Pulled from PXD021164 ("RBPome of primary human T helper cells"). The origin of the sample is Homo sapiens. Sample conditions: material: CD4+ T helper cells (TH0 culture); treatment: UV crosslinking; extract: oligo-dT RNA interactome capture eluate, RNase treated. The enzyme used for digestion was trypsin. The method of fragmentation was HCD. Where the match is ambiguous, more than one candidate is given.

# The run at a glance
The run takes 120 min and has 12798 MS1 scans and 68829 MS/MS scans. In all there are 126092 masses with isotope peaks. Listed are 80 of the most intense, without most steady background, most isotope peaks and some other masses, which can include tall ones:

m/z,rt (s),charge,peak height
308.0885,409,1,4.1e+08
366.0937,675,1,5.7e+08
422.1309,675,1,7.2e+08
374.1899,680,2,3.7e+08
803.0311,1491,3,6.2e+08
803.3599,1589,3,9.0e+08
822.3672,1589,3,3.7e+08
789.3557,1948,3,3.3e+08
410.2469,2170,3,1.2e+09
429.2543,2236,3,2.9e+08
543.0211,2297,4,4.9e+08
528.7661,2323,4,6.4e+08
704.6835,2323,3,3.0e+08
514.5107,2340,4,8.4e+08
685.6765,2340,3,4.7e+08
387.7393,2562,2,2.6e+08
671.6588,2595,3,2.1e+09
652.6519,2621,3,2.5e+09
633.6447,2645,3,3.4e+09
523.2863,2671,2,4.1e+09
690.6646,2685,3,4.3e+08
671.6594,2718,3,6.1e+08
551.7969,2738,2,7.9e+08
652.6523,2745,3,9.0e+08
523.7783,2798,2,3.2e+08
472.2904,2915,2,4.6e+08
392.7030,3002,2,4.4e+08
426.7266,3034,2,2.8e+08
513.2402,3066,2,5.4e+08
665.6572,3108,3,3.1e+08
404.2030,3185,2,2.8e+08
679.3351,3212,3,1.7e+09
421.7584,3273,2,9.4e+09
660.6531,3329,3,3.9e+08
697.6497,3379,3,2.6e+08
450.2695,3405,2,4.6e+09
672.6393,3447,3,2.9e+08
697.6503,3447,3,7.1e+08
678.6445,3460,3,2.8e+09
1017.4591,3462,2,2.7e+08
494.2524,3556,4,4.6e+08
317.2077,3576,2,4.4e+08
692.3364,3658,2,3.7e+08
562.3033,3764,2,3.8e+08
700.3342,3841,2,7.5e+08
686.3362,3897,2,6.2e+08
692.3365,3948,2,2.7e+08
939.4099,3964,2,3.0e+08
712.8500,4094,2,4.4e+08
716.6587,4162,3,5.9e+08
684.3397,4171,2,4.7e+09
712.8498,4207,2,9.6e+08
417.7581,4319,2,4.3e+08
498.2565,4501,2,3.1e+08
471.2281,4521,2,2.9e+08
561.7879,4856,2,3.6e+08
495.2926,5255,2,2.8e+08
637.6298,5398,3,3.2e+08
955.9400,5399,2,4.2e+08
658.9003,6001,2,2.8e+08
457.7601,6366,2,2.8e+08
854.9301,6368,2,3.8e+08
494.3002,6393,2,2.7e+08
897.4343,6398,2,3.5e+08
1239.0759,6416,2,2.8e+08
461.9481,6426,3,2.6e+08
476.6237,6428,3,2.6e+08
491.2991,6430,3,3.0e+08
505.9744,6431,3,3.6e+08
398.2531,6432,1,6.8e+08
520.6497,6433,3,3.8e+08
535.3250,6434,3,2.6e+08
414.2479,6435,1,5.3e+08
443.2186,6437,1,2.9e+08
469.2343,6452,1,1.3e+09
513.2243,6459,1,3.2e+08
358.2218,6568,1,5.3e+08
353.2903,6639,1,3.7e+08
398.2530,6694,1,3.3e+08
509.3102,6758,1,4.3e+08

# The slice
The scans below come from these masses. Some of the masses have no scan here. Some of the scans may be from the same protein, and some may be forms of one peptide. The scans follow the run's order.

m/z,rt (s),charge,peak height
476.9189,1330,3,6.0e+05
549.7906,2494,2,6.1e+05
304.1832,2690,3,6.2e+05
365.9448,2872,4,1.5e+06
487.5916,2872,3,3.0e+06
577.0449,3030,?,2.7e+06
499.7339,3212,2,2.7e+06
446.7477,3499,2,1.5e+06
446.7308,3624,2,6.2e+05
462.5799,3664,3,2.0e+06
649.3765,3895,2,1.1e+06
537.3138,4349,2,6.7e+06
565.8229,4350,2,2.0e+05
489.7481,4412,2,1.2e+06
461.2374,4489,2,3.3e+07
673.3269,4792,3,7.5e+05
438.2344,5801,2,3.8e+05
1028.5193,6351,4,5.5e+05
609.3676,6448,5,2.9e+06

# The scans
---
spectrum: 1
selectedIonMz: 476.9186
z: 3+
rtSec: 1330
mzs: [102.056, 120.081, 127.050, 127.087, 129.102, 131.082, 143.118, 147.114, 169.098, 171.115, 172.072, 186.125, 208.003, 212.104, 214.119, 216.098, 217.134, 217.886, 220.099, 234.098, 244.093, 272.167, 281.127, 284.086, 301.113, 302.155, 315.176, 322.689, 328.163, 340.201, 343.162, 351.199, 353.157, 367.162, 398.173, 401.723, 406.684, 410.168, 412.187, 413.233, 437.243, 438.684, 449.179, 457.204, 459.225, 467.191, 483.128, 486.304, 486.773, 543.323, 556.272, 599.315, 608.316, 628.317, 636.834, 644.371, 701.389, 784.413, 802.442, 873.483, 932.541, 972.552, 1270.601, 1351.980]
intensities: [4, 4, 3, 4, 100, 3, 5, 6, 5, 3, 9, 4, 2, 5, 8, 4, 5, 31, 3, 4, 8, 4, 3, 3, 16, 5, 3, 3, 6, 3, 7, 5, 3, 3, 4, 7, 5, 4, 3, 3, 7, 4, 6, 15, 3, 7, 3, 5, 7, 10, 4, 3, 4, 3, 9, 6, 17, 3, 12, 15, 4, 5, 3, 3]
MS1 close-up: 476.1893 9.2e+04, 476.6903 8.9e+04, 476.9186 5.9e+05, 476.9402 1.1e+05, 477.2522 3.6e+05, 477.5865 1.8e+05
Ranking:
1. (cam)-VGNEVATGTGPNKK | 90%
Source protein: Double-stranded RNA-binding protein Staufen homolog 2 (STAU2, Q9NUL3)
Explained peaks: {"a1": 129.102, "y7": 701.389, "GNE internal": 301.113, "y9": 873.483, "b4": 457.204, "y8": 802.442, "y5": 543.323, "GN internal": 172.072, "y13^2+": 636.834, "NE internal": 244.093, "b2": 214.119, "y9^2+": 437.243, "y8^2+": 401.723, "y10^2+": 486.773, "NEV internal": 343.162, "y6": 644.371, "y1": 147.114, "b3": 328.163, "y4": 486.304, "y10": 972.552, "PN internal": 212.104, "y7^2+": 351.199, "y12^2+": 608.316, "b5": 556.272, "y5^2+": 272.167, "E immonium": 102.056, "GTG internal": 216.098, "a2": 186.125, "y13-17^2+": 628.317, "y12-18^2+": 599.315, "y6^2+": 322.689}

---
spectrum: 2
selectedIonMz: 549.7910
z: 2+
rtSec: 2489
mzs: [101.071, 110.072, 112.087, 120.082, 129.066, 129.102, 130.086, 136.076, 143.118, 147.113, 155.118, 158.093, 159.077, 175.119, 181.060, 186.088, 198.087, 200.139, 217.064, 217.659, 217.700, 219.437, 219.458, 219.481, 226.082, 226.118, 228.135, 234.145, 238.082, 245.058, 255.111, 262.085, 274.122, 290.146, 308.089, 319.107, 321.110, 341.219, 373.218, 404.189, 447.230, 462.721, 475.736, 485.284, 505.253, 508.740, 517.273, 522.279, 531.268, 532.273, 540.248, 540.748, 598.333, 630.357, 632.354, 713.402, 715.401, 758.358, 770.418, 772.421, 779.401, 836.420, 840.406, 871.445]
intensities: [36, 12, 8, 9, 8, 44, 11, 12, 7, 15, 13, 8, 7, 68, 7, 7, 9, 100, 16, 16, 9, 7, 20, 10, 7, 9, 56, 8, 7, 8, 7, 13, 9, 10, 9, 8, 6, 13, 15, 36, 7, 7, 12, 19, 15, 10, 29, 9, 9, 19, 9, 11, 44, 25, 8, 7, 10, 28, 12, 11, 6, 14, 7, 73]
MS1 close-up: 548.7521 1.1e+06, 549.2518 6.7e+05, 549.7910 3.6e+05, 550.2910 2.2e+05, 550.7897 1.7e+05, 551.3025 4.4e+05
Ranking:
1. (cam)-AVLC(cam)PQPTR | 85%
Source protein: Ras-related C3 botulinum toxin substrate 2 (RAC2, P15153)
Explained peaks: {"a2": 200.139, "y7": 871.445, "y1": 175.119, "b2": 228.135, "y5": 598.333, "a1": 101.071, "y6": 758.358, "y3": 373.218, "b3": 341.219, "PQ internal": 226.118, "LC(cam) internal": 274.122, "b1": 129.066, "y1-17": 158.093, "R-17 immonium": 112.087}

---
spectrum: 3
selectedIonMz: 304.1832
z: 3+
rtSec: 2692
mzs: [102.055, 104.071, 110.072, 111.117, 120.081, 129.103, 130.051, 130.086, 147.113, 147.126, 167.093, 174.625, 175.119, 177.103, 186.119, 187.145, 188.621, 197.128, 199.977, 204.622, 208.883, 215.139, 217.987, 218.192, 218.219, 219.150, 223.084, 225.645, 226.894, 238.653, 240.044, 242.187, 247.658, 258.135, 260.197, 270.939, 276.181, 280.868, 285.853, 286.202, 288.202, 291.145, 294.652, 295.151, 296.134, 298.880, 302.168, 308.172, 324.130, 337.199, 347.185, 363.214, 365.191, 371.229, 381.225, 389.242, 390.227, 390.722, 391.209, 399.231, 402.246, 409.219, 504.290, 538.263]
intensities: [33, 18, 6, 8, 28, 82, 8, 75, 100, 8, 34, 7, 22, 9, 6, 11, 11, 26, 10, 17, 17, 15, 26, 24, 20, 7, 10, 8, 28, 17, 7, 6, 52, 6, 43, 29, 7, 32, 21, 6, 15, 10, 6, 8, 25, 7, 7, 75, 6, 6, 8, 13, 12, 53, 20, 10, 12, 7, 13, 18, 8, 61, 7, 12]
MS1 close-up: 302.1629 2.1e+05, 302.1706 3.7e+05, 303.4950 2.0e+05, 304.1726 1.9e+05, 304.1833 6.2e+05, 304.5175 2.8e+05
Ranking:
1. IH(cam)TLELK | 85%
Source protein: Cell cycle and apoptosis regulator protein 2 (CCAR2, Q8N163)
Explained peaks: {"y1": 147.113, "y1-18": 129.103, "y1-17": 130.086, "b2": 308.172, "b3": 409.219, "y3-18": 371.229, "y2": 260.197, "E immonium": 102.055, "a3": 381.225, "y6^2+": 399.231, "b3-18": 391.209, "y6-18^2+": 390.227, "H(cam)TLE internal": 538.263, "y3": 389.242, "b4-18": 504.290, "H immonium": 110.072, "y2-18": 242.187, "y3-18^2+": 186.119}

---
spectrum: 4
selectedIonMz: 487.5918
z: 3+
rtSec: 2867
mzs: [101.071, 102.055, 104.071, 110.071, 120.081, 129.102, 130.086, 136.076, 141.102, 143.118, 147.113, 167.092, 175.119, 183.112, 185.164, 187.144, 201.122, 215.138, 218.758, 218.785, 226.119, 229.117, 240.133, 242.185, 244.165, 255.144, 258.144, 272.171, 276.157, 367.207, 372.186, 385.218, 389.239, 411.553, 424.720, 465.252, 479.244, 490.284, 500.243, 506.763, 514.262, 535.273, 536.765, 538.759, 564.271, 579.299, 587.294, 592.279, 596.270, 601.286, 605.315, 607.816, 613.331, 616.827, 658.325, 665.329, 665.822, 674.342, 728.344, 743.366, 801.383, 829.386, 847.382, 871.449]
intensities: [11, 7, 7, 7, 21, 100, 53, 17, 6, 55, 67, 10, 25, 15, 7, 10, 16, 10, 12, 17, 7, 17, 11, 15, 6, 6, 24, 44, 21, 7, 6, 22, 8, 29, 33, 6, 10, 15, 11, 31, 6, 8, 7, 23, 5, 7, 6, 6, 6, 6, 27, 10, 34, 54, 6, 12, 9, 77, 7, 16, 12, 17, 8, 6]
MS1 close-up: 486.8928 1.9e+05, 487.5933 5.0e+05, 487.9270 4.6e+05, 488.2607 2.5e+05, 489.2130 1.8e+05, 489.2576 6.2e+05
Ranking:
1. LDLRDDKDTIEK | 99%
Source protein: Ras-related C3 botulinum toxin substrate 2 (RAC2, P15153) (or a close relative)
Explained peaks: {"y1-18": 129.102, "y11^2+": 674.342, "y1": 147.113, "y10^2+": 616.827, "y1-17": 130.086, "b5": 613.331, "y7^2+": 424.720, "y10^3+": 411.553, "y5": 605.315, "y2-18": 258.144, "DLR internal": 385.218, "y2": 276.157, "b2": 229.117, "a2": 201.122, "y4": 490.284, "y11-18^2+": 665.329, "DLRD internal": 500.243, "TI-28 internal": 187.144, "TI internal": 215.138, "y10-18^2+": 607.816, "y11-17^2+": 665.822, "y3": 389.239, "b9^2+": 536.765, "y6^2+": 367.207, "b6": 728.344, "E immonium": 102.055, "y5-18": 587.294}

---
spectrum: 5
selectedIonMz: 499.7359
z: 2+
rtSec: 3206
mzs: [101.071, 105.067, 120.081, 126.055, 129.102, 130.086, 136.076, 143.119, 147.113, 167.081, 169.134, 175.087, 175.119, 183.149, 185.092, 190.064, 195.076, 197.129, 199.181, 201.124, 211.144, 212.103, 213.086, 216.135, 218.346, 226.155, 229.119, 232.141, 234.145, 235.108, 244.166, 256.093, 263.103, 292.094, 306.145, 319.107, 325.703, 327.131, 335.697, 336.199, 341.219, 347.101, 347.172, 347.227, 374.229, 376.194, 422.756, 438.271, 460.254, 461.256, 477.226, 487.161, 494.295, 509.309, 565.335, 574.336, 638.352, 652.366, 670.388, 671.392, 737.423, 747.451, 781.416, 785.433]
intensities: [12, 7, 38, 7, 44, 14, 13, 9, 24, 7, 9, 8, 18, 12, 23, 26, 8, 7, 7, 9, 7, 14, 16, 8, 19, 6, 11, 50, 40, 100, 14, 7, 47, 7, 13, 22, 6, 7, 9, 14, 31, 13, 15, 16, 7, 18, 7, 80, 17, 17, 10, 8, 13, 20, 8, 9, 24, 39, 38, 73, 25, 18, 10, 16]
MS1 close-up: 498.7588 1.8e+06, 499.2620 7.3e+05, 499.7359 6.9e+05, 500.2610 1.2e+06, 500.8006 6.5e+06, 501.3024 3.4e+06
Ranking:
1. (cam)-C(cam)ESAFLSK | 75%
2. C(cam)E(cam)SAFLSK | 15%
Source protein: Large ribosomal subunit protein eL24 (RPL24, P83731)
Explained peaks (best match): {"y1-18": 129.102, "y2": 234.145, "y6": 652.366, "F immonium": 120.081, "a1": 190.064, "y1": 147.113, "a2": 319.107, "y3": 347.227, "y1-17": 130.086, "SAF internal": 306.145, "b2": 347.101, "y4": 494.295, "y7": 781.416, "y2-18": 216.135, "b4-18": 487.161, "y5": 565.335}

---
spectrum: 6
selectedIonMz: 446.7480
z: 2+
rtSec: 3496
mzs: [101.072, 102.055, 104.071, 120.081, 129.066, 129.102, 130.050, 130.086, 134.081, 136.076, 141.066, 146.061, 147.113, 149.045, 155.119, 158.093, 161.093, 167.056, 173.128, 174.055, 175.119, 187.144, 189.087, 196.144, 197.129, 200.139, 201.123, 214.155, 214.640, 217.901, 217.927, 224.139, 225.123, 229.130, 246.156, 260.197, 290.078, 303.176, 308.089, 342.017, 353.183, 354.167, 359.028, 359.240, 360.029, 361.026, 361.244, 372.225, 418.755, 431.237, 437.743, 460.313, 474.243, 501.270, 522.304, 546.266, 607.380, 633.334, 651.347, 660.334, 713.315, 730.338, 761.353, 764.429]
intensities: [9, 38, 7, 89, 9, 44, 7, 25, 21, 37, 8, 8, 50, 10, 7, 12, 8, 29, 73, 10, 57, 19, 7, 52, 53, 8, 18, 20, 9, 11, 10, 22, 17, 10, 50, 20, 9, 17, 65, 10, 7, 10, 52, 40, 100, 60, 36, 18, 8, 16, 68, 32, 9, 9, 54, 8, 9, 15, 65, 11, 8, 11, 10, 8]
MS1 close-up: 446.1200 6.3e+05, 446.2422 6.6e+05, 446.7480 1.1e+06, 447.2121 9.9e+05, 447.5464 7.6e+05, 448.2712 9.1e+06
Ranking:
1. QLEYLAR | 99%
Source protein: Double-stranded RNA-binding protein Staufen homolog 2 (STAU2, Q9NUL3)
Explained peaks: {"precursor-18^2+": 437.743, "y5": 651.347, "y1": 175.119, "y4": 522.304, "y2": 246.156, "y3": 359.240, "E immonium": 102.055, "Y immonium": 136.076, "b2-18": 224.139, "a2": 214.155, "b2-17": 225.123, "y5-18": 633.334, "y1-17": 158.093, "b3-17": 354.167, "y2-17": 229.130, "a1": 101.072, "y6": 764.429, "b3-18": 353.183}

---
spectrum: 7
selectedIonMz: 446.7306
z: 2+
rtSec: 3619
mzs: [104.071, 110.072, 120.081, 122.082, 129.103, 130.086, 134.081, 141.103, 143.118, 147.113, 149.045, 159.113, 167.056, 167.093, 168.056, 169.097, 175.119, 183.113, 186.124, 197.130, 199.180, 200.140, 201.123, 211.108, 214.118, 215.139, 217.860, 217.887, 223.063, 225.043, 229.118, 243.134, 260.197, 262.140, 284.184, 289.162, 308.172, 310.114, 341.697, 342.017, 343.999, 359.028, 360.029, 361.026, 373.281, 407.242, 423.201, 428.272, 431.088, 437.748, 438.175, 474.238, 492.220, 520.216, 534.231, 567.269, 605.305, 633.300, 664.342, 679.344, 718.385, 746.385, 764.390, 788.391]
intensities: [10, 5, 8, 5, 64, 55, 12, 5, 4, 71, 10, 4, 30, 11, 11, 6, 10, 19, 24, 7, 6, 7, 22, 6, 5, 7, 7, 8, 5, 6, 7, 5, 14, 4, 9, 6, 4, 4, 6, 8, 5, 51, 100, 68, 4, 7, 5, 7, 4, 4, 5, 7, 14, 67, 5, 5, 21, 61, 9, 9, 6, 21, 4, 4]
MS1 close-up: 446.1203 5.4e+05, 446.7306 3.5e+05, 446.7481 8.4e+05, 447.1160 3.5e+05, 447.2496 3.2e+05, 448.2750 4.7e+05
Ranking:
1. NVNLW(kyn)DK | 55%
Source protein: Trinucleotide repeat-containing gene 6B protein (TNRC6B, Q9UPQ9), if the peptide is right
Explained peaks: {"y1": 147.113, "y1-18": 129.103, "y1-17": 130.086, "a2": 186.124, "y5": 679.344, "b2": 214.118, "y2": 262.140}

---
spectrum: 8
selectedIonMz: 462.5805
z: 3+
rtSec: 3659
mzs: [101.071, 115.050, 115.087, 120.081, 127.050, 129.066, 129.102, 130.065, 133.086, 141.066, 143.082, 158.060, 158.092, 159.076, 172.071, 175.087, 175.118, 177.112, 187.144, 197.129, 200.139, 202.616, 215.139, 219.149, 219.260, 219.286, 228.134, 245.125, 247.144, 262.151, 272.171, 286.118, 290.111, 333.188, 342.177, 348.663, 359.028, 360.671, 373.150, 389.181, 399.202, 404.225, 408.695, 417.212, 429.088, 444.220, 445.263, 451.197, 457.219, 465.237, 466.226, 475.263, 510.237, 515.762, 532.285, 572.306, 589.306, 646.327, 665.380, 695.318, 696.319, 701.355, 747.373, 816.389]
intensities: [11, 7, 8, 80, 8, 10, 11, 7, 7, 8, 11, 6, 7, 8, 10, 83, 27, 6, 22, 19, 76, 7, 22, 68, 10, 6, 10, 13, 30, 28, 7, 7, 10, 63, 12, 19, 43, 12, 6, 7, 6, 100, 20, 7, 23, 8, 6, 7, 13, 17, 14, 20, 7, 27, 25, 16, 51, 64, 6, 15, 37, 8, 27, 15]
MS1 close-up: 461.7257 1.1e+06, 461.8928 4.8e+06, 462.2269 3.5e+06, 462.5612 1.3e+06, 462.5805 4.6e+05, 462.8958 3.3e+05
Ranking:
1. ELLTLDEKD(cam)PR | 35%
Source protein: Small ribosomal subunit protein uS4 (RPS9, P46781), if the peptide is right
Explained peaks: {"y1": 175.118, "y8^2+": 515.762, "a2": 215.139, "y6^2+": 408.695, "y7^2+": 465.237, "y6": 816.389, "y5-18^2+": 342.177, "y3": 444.220, "y5": 701.355, "y1-17": 158.092, "y2": 272.171}

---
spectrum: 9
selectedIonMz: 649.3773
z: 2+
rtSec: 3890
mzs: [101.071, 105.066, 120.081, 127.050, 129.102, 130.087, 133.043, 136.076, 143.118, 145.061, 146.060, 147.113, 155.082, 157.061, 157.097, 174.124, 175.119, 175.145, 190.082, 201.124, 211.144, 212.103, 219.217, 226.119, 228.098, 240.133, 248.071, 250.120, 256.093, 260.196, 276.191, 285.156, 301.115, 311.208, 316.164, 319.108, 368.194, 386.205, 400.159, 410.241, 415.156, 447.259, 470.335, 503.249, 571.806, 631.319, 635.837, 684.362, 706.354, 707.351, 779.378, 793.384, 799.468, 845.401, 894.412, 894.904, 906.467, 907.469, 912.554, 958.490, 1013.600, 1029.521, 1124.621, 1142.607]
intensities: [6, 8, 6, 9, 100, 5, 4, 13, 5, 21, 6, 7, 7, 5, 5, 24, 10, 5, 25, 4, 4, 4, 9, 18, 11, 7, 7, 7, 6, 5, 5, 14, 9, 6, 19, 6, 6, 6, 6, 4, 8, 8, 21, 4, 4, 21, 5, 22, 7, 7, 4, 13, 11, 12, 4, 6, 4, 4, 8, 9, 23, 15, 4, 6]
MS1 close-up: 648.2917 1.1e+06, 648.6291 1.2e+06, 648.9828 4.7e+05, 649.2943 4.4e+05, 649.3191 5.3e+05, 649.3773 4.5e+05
Ranking:
1. (cam)-VQTLSNQPLLK | 90%
Source protein: Cell cycle and apoptosis regulator protein 2 (CCAR2, Q8N163)
Explained peaks: {"a1": 129.102, "y9": 1013.600, "y4": 470.335, "b2": 285.156, "y7": 799.468, "y8": 912.554, "y1": 147.113, "Q immonium": 101.071, "b3": 386.205, "b3-18": 368.194, "b1": 157.097, "y1-17": 130.087, "y2": 260.196, "b8-18": 907.469, "y10-17": 1124.621}

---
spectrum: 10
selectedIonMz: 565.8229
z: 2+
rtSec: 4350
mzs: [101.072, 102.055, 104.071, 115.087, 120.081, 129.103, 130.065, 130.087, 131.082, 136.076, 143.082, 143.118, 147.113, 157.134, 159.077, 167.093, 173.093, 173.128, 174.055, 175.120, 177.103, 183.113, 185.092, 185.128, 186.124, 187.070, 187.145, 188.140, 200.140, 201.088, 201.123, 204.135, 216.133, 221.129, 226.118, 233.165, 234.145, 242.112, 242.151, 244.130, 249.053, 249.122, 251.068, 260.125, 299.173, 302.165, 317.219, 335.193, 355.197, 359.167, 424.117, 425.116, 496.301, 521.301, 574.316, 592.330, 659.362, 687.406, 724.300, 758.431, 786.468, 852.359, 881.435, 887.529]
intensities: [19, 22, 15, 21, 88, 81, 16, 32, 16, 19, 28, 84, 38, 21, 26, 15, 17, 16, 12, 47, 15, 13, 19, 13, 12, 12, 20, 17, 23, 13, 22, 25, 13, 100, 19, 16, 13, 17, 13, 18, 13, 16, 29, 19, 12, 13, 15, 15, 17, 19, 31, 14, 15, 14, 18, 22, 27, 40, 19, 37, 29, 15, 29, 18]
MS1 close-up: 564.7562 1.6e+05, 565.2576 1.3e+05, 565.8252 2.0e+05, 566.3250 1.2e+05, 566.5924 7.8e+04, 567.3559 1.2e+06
Ranking:
1. AATTVLQE(cam)LK | 45%
Source protein: Double-stranded RNA-binding protein Staufen homolog 2 (STAU2, Q9NUL3), if the peptide is right
Explained peaks: {"y1-18": 129.103, "y5": 687.406, "y1": 147.113, "y1-17": 130.087, "y6": 786.468, "b2": 143.082, "a2": 115.087, "b3-18": 226.118, "Q immonium": 101.072, "b3": 244.130, "y4": 574.316, "y7": 887.529, "y9-18^2+": 521.301, "a3": 216.133}

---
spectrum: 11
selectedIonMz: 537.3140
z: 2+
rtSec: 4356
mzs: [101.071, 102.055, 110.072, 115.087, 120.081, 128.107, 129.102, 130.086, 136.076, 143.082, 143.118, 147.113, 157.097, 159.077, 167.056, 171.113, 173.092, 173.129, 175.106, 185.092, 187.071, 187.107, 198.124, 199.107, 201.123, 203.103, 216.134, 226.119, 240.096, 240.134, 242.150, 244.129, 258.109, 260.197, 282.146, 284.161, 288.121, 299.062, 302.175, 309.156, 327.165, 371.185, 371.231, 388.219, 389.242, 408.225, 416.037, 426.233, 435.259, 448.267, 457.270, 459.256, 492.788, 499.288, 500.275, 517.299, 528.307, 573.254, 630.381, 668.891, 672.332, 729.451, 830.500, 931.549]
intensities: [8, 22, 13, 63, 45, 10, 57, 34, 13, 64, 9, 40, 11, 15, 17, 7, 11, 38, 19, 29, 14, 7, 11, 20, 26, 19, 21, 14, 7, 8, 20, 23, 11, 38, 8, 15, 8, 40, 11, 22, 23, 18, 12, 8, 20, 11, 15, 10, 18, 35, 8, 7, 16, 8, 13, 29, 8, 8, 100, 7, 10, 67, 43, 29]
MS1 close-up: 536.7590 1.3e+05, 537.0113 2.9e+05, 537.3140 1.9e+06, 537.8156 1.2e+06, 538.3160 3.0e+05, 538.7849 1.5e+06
Ranking:
1. AATTVLQELK | 99%
Source protein: Double-stranded RNA-binding protein Staufen homolog 2 (STAU2, Q9NUL3)
Explained peaks: {"y5": 630.381, "y6": 729.451, "b2": 143.082, "a2": 115.087, "y1-18": 129.102, "y7": 830.500, "y1": 147.113, "TV-28 internal": 173.129, "y2": 260.197, "y1-17": 130.086, "y8": 931.549, "y4": 517.299, "TT-18 internal": 185.092, "TV internal": 201.123, "b4-18": 327.165, "b3": 244.129, "E immonium": 102.055, "a3": 216.134, "y3": 389.242, "LQ internal": 242.150, "TT internal": 203.103, "TT-28 internal": 175.106, "y9-18^2+": 492.788, "b3-18": 226.119, "y4-17": 500.275, "y3-18": 371.231, "AT internal": 173.092, "QE internal": 258.109, "b5-18": 426.233, "Q immonium": 101.071, "precursor-18^2+": 528.307, "y4-18": 499.288, "y8-18^2+": 457.270, "QE-18 internal": 240.096}

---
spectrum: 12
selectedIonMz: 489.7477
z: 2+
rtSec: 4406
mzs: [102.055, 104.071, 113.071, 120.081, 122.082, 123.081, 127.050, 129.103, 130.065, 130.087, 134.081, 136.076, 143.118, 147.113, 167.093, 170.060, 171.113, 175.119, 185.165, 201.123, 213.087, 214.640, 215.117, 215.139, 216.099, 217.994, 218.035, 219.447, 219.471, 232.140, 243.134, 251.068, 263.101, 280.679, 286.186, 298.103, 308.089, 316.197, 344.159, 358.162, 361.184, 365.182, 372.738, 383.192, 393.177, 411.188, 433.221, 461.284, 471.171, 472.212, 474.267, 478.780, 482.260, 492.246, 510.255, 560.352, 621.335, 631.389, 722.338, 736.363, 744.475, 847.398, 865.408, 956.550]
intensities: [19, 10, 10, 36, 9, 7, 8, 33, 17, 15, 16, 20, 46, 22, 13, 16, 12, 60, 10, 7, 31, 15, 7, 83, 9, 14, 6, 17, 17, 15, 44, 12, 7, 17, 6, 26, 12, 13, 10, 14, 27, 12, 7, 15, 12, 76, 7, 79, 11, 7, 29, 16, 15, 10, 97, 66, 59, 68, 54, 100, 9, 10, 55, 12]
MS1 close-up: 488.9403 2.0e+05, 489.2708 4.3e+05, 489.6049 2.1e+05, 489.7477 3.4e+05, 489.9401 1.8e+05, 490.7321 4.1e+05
Ranking:
1. IEDFLE(cam)R | 70%
Source protein: Small ribosomal subunit protein uS4 (RPS9, P46781), if the peptide is right
Explained peaks: {"y5": 736.363, "a2": 215.139, "y1": 175.119, "y4": 621.335, "y6": 865.408, "b2": 243.134, "F immonium": 120.081, "y3": 474.267, "y2": 361.184, "E immonium": 102.055, "b3": 358.162, "y2-17": 344.159, "y6-18": 847.398}

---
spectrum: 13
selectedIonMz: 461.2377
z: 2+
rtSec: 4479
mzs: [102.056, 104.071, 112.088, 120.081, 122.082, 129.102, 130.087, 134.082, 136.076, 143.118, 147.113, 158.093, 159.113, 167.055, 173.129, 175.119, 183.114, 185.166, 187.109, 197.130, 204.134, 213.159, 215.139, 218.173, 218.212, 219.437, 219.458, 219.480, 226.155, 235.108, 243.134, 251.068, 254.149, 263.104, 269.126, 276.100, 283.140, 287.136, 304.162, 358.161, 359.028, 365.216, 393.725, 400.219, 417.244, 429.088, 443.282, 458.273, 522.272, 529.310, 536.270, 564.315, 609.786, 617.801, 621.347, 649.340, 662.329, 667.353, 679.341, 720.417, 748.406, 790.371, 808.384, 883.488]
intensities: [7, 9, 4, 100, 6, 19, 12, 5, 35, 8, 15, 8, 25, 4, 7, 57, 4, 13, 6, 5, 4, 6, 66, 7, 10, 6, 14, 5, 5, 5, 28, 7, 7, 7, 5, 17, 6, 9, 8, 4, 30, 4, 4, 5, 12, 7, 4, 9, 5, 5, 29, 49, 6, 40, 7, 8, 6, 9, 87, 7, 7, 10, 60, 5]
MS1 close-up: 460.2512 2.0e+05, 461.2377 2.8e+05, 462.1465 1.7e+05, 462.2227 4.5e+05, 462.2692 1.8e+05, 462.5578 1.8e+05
Ranking:
1. IEDFLER | 99%
Source protein: Small ribosomal subunit protein uS4 (RPS9, P46781)
Explained peaks: {"F immonium": 120.081, "y5": 679.341, "a2": 215.139, "y6": 808.384, "y1": 175.119, "y4": 564.315, "b2": 243.134, "y3": 417.244, "y6-18": 790.371, "y2-17": 287.136, "y2": 304.162, "y1-17": 158.093, "DF internal": 263.104, "E immonium": 102.056, "DF-28 internal": 235.108, "y3-17": 400.219, "b3": 358.161, "R-17 immonium": 112.088}

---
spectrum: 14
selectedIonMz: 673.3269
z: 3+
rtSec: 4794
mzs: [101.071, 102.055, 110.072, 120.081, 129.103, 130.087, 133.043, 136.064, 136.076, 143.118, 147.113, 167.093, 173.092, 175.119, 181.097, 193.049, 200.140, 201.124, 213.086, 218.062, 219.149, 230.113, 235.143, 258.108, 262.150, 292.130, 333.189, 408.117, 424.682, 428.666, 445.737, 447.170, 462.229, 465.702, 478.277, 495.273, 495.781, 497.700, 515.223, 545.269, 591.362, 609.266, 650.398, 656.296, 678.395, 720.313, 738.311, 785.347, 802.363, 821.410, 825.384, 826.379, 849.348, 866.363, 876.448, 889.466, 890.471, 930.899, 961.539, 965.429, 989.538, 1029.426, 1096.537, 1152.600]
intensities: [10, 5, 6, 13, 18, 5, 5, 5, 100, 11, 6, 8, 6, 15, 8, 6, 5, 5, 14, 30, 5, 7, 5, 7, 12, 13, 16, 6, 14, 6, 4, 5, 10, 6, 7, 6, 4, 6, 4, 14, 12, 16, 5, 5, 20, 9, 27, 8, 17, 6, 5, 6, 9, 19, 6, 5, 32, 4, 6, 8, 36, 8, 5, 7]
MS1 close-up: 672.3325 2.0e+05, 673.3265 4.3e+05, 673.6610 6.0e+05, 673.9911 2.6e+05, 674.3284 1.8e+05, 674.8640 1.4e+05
Ranking:
1. GILH(cam)LSPDVYQEM(ox)EASR | 55%
2. (cam)-GILHLSPDVYQEM(ox)EASR | 15%
Source protein: Double-stranded RNA-binding protein Staufen homolog 2 (STAU2, Q9NUL3), if the peptide is right
Explained peaks (best match): {"Y immonium": 136.076, "b9": 989.538, "b8": 890.471, "y6": 738.311, "b6": 678.395, "y7": 866.363, "y7-64": 802.363, "y5": 609.266, "y3": 333.189, "y1": 175.119, "y7-18^2+": 424.682, "PD internal": 213.086, "y5-64": 545.269, "YQ internal": 292.130, "y2": 262.150, "b5": 591.362, "a2": 143.118, "Q immonium": 101.071, "y4": 462.229, "y7-17": 849.348, "y8-64": 965.429, "y8": 1029.426, "QE-28 internal": 230.113, "QE internal": 258.108, "b4": 478.277, "b10": 1152.600, "a9": 961.539, "H immonium": 110.072, "b9^2+": 495.273, "LS internal": 201.124, "E immonium": 102.055, "a6": 650.398, "b8^2+": 445.737, "y8^2+": 515.223}

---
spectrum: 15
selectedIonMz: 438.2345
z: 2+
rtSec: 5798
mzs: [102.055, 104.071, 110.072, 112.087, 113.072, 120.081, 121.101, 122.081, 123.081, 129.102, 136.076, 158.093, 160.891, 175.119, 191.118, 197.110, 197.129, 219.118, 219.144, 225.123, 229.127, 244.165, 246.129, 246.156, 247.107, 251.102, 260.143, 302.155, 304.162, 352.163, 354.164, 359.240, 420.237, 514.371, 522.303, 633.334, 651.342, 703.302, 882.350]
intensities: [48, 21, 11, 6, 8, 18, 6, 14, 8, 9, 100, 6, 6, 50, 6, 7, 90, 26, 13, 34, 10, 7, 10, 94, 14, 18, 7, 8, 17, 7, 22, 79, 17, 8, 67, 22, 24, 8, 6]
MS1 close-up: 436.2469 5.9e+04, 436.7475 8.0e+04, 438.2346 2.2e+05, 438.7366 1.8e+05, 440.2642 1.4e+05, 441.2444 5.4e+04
Against scan 6, the neutral mass is about 17.03 Da lighter. Shared peaks include scan 6's y1, y2, y3, y4 and y5.
Ranking:
1. (pyro)-QLEYLAR | 99%
Source protein: Double-stranded RNA-binding protein Staufen homolog 2 (STAU2, Q9NUL3)
Explained peaks: {"Y immonium": 136.076, "y2": 246.156, "a2": 197.129, "y3": 359.240, "y4": 522.303, "y1": 175.119, "E immonium": 102.055, "b2": 225.123, "y5": 651.342, "y5-18": 633.334, "b3": 354.164, "y2-17": 229.127, "R-17 immonium": 112.087, "y1-17": 158.093}

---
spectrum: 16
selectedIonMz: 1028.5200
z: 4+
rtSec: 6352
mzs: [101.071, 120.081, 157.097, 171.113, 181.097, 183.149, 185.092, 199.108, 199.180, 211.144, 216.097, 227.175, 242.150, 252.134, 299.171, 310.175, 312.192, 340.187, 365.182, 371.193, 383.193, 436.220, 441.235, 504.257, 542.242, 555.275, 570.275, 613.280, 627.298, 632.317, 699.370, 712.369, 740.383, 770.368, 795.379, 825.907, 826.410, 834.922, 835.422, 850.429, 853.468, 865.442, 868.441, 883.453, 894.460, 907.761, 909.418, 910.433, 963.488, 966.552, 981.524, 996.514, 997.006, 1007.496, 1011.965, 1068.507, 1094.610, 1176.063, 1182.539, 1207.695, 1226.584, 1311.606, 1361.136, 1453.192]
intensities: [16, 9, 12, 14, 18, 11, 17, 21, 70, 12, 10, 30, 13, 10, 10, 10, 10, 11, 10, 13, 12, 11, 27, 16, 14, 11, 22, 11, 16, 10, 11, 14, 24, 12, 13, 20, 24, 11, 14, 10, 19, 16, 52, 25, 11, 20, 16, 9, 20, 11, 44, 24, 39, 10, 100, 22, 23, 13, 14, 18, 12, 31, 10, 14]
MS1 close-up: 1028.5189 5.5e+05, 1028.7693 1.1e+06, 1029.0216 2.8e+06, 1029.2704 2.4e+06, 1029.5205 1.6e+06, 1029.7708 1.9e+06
Ranking:
1. ELDPSAVLPLDC(cam)LLAFVFFDANWC(cam)GYLHRRDLER via the M+3 peak | 50%
Source protein: Cell cycle and apoptosis regulator protein 2 (CCAR2, Q8N163), if the peptide is right
Explained peaks: {"y7": 981.524, "y8": 1094.610, "b5": 542.242, "b6": 613.280, "F immonium": 120.081}

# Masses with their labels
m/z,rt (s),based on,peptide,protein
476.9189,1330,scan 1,(cam)-VGNEVATGTGPNKK,STAU2
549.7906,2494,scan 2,(cam)-AVLC(cam)PQPTR,RAC2
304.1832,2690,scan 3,IH(cam)TLELK,CCAR2
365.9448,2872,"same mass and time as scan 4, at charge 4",LDLRDDKDTIEK,RAC2 (or a close relative)
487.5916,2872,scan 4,LDLRDDKDTIEK,RAC2 (or a close relative)
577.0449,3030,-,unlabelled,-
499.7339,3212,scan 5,(cam)-C(cam)ESAFLSK (site uncertain),RPL24
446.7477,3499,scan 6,QLEYLAR,STAU2
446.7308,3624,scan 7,NVNLW(kyn)DK (uncertain),"TNRC6B, if the peptide is right"
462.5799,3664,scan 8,ELLTLDEKD(cam)PR (only a guess),"RPS9, if the peptide is right"
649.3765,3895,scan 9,(cam)-VQTLSNQPLLK,CCAR2
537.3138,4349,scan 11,AATTVLQELK,STAU2
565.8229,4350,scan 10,AATTVLQE(cam)LK (only a guess),"STAU2, if the peptide is right"
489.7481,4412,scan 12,IEDFLE(cam)R (uncertain),"RPS9, if the peptide is right"
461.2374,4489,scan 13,IEDFLER,RPS9
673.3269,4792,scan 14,GILH(cam)LSPDVYQEM(ox)EASR (uncertain),"STAU2, if the peptide is right"
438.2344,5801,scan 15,(pyro)-QLEYLAR,STAU2
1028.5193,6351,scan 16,ELDPSAVLPLDC(cam)LLAFVFFDANWC(cam)GYLHRRDLER via the M+3 peak (uncertain),"CCAR2, if the peptide is right"
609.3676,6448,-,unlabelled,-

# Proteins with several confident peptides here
- Scans 1, 6, 11 and 15: 3 peptides of Double-stranded RNA-binding protein Staufen homolog 2 (STAU2, Q9NUL3). These scans cover residues 264-273, 346-359 and 499-505 of its 570 residues. Scans 10 and 14 may belong here too.
- Scans 2 and 4: 2 peptides of Ras-related C3 botulinum toxin substrate 2 (RAC2, P15153). These scans cover residues 117-128 and 175-183 of its 192 residues. 1 of the peptides could also come from a close relative.
- Scans 3 and 9: 2 peptides of Cell cycle and apoptosis regulator protein 2 (CCAR2, Q8N163). These scans cover residues 113-123 and 833-839 of its 923 residues. Scan 16 may belong here too.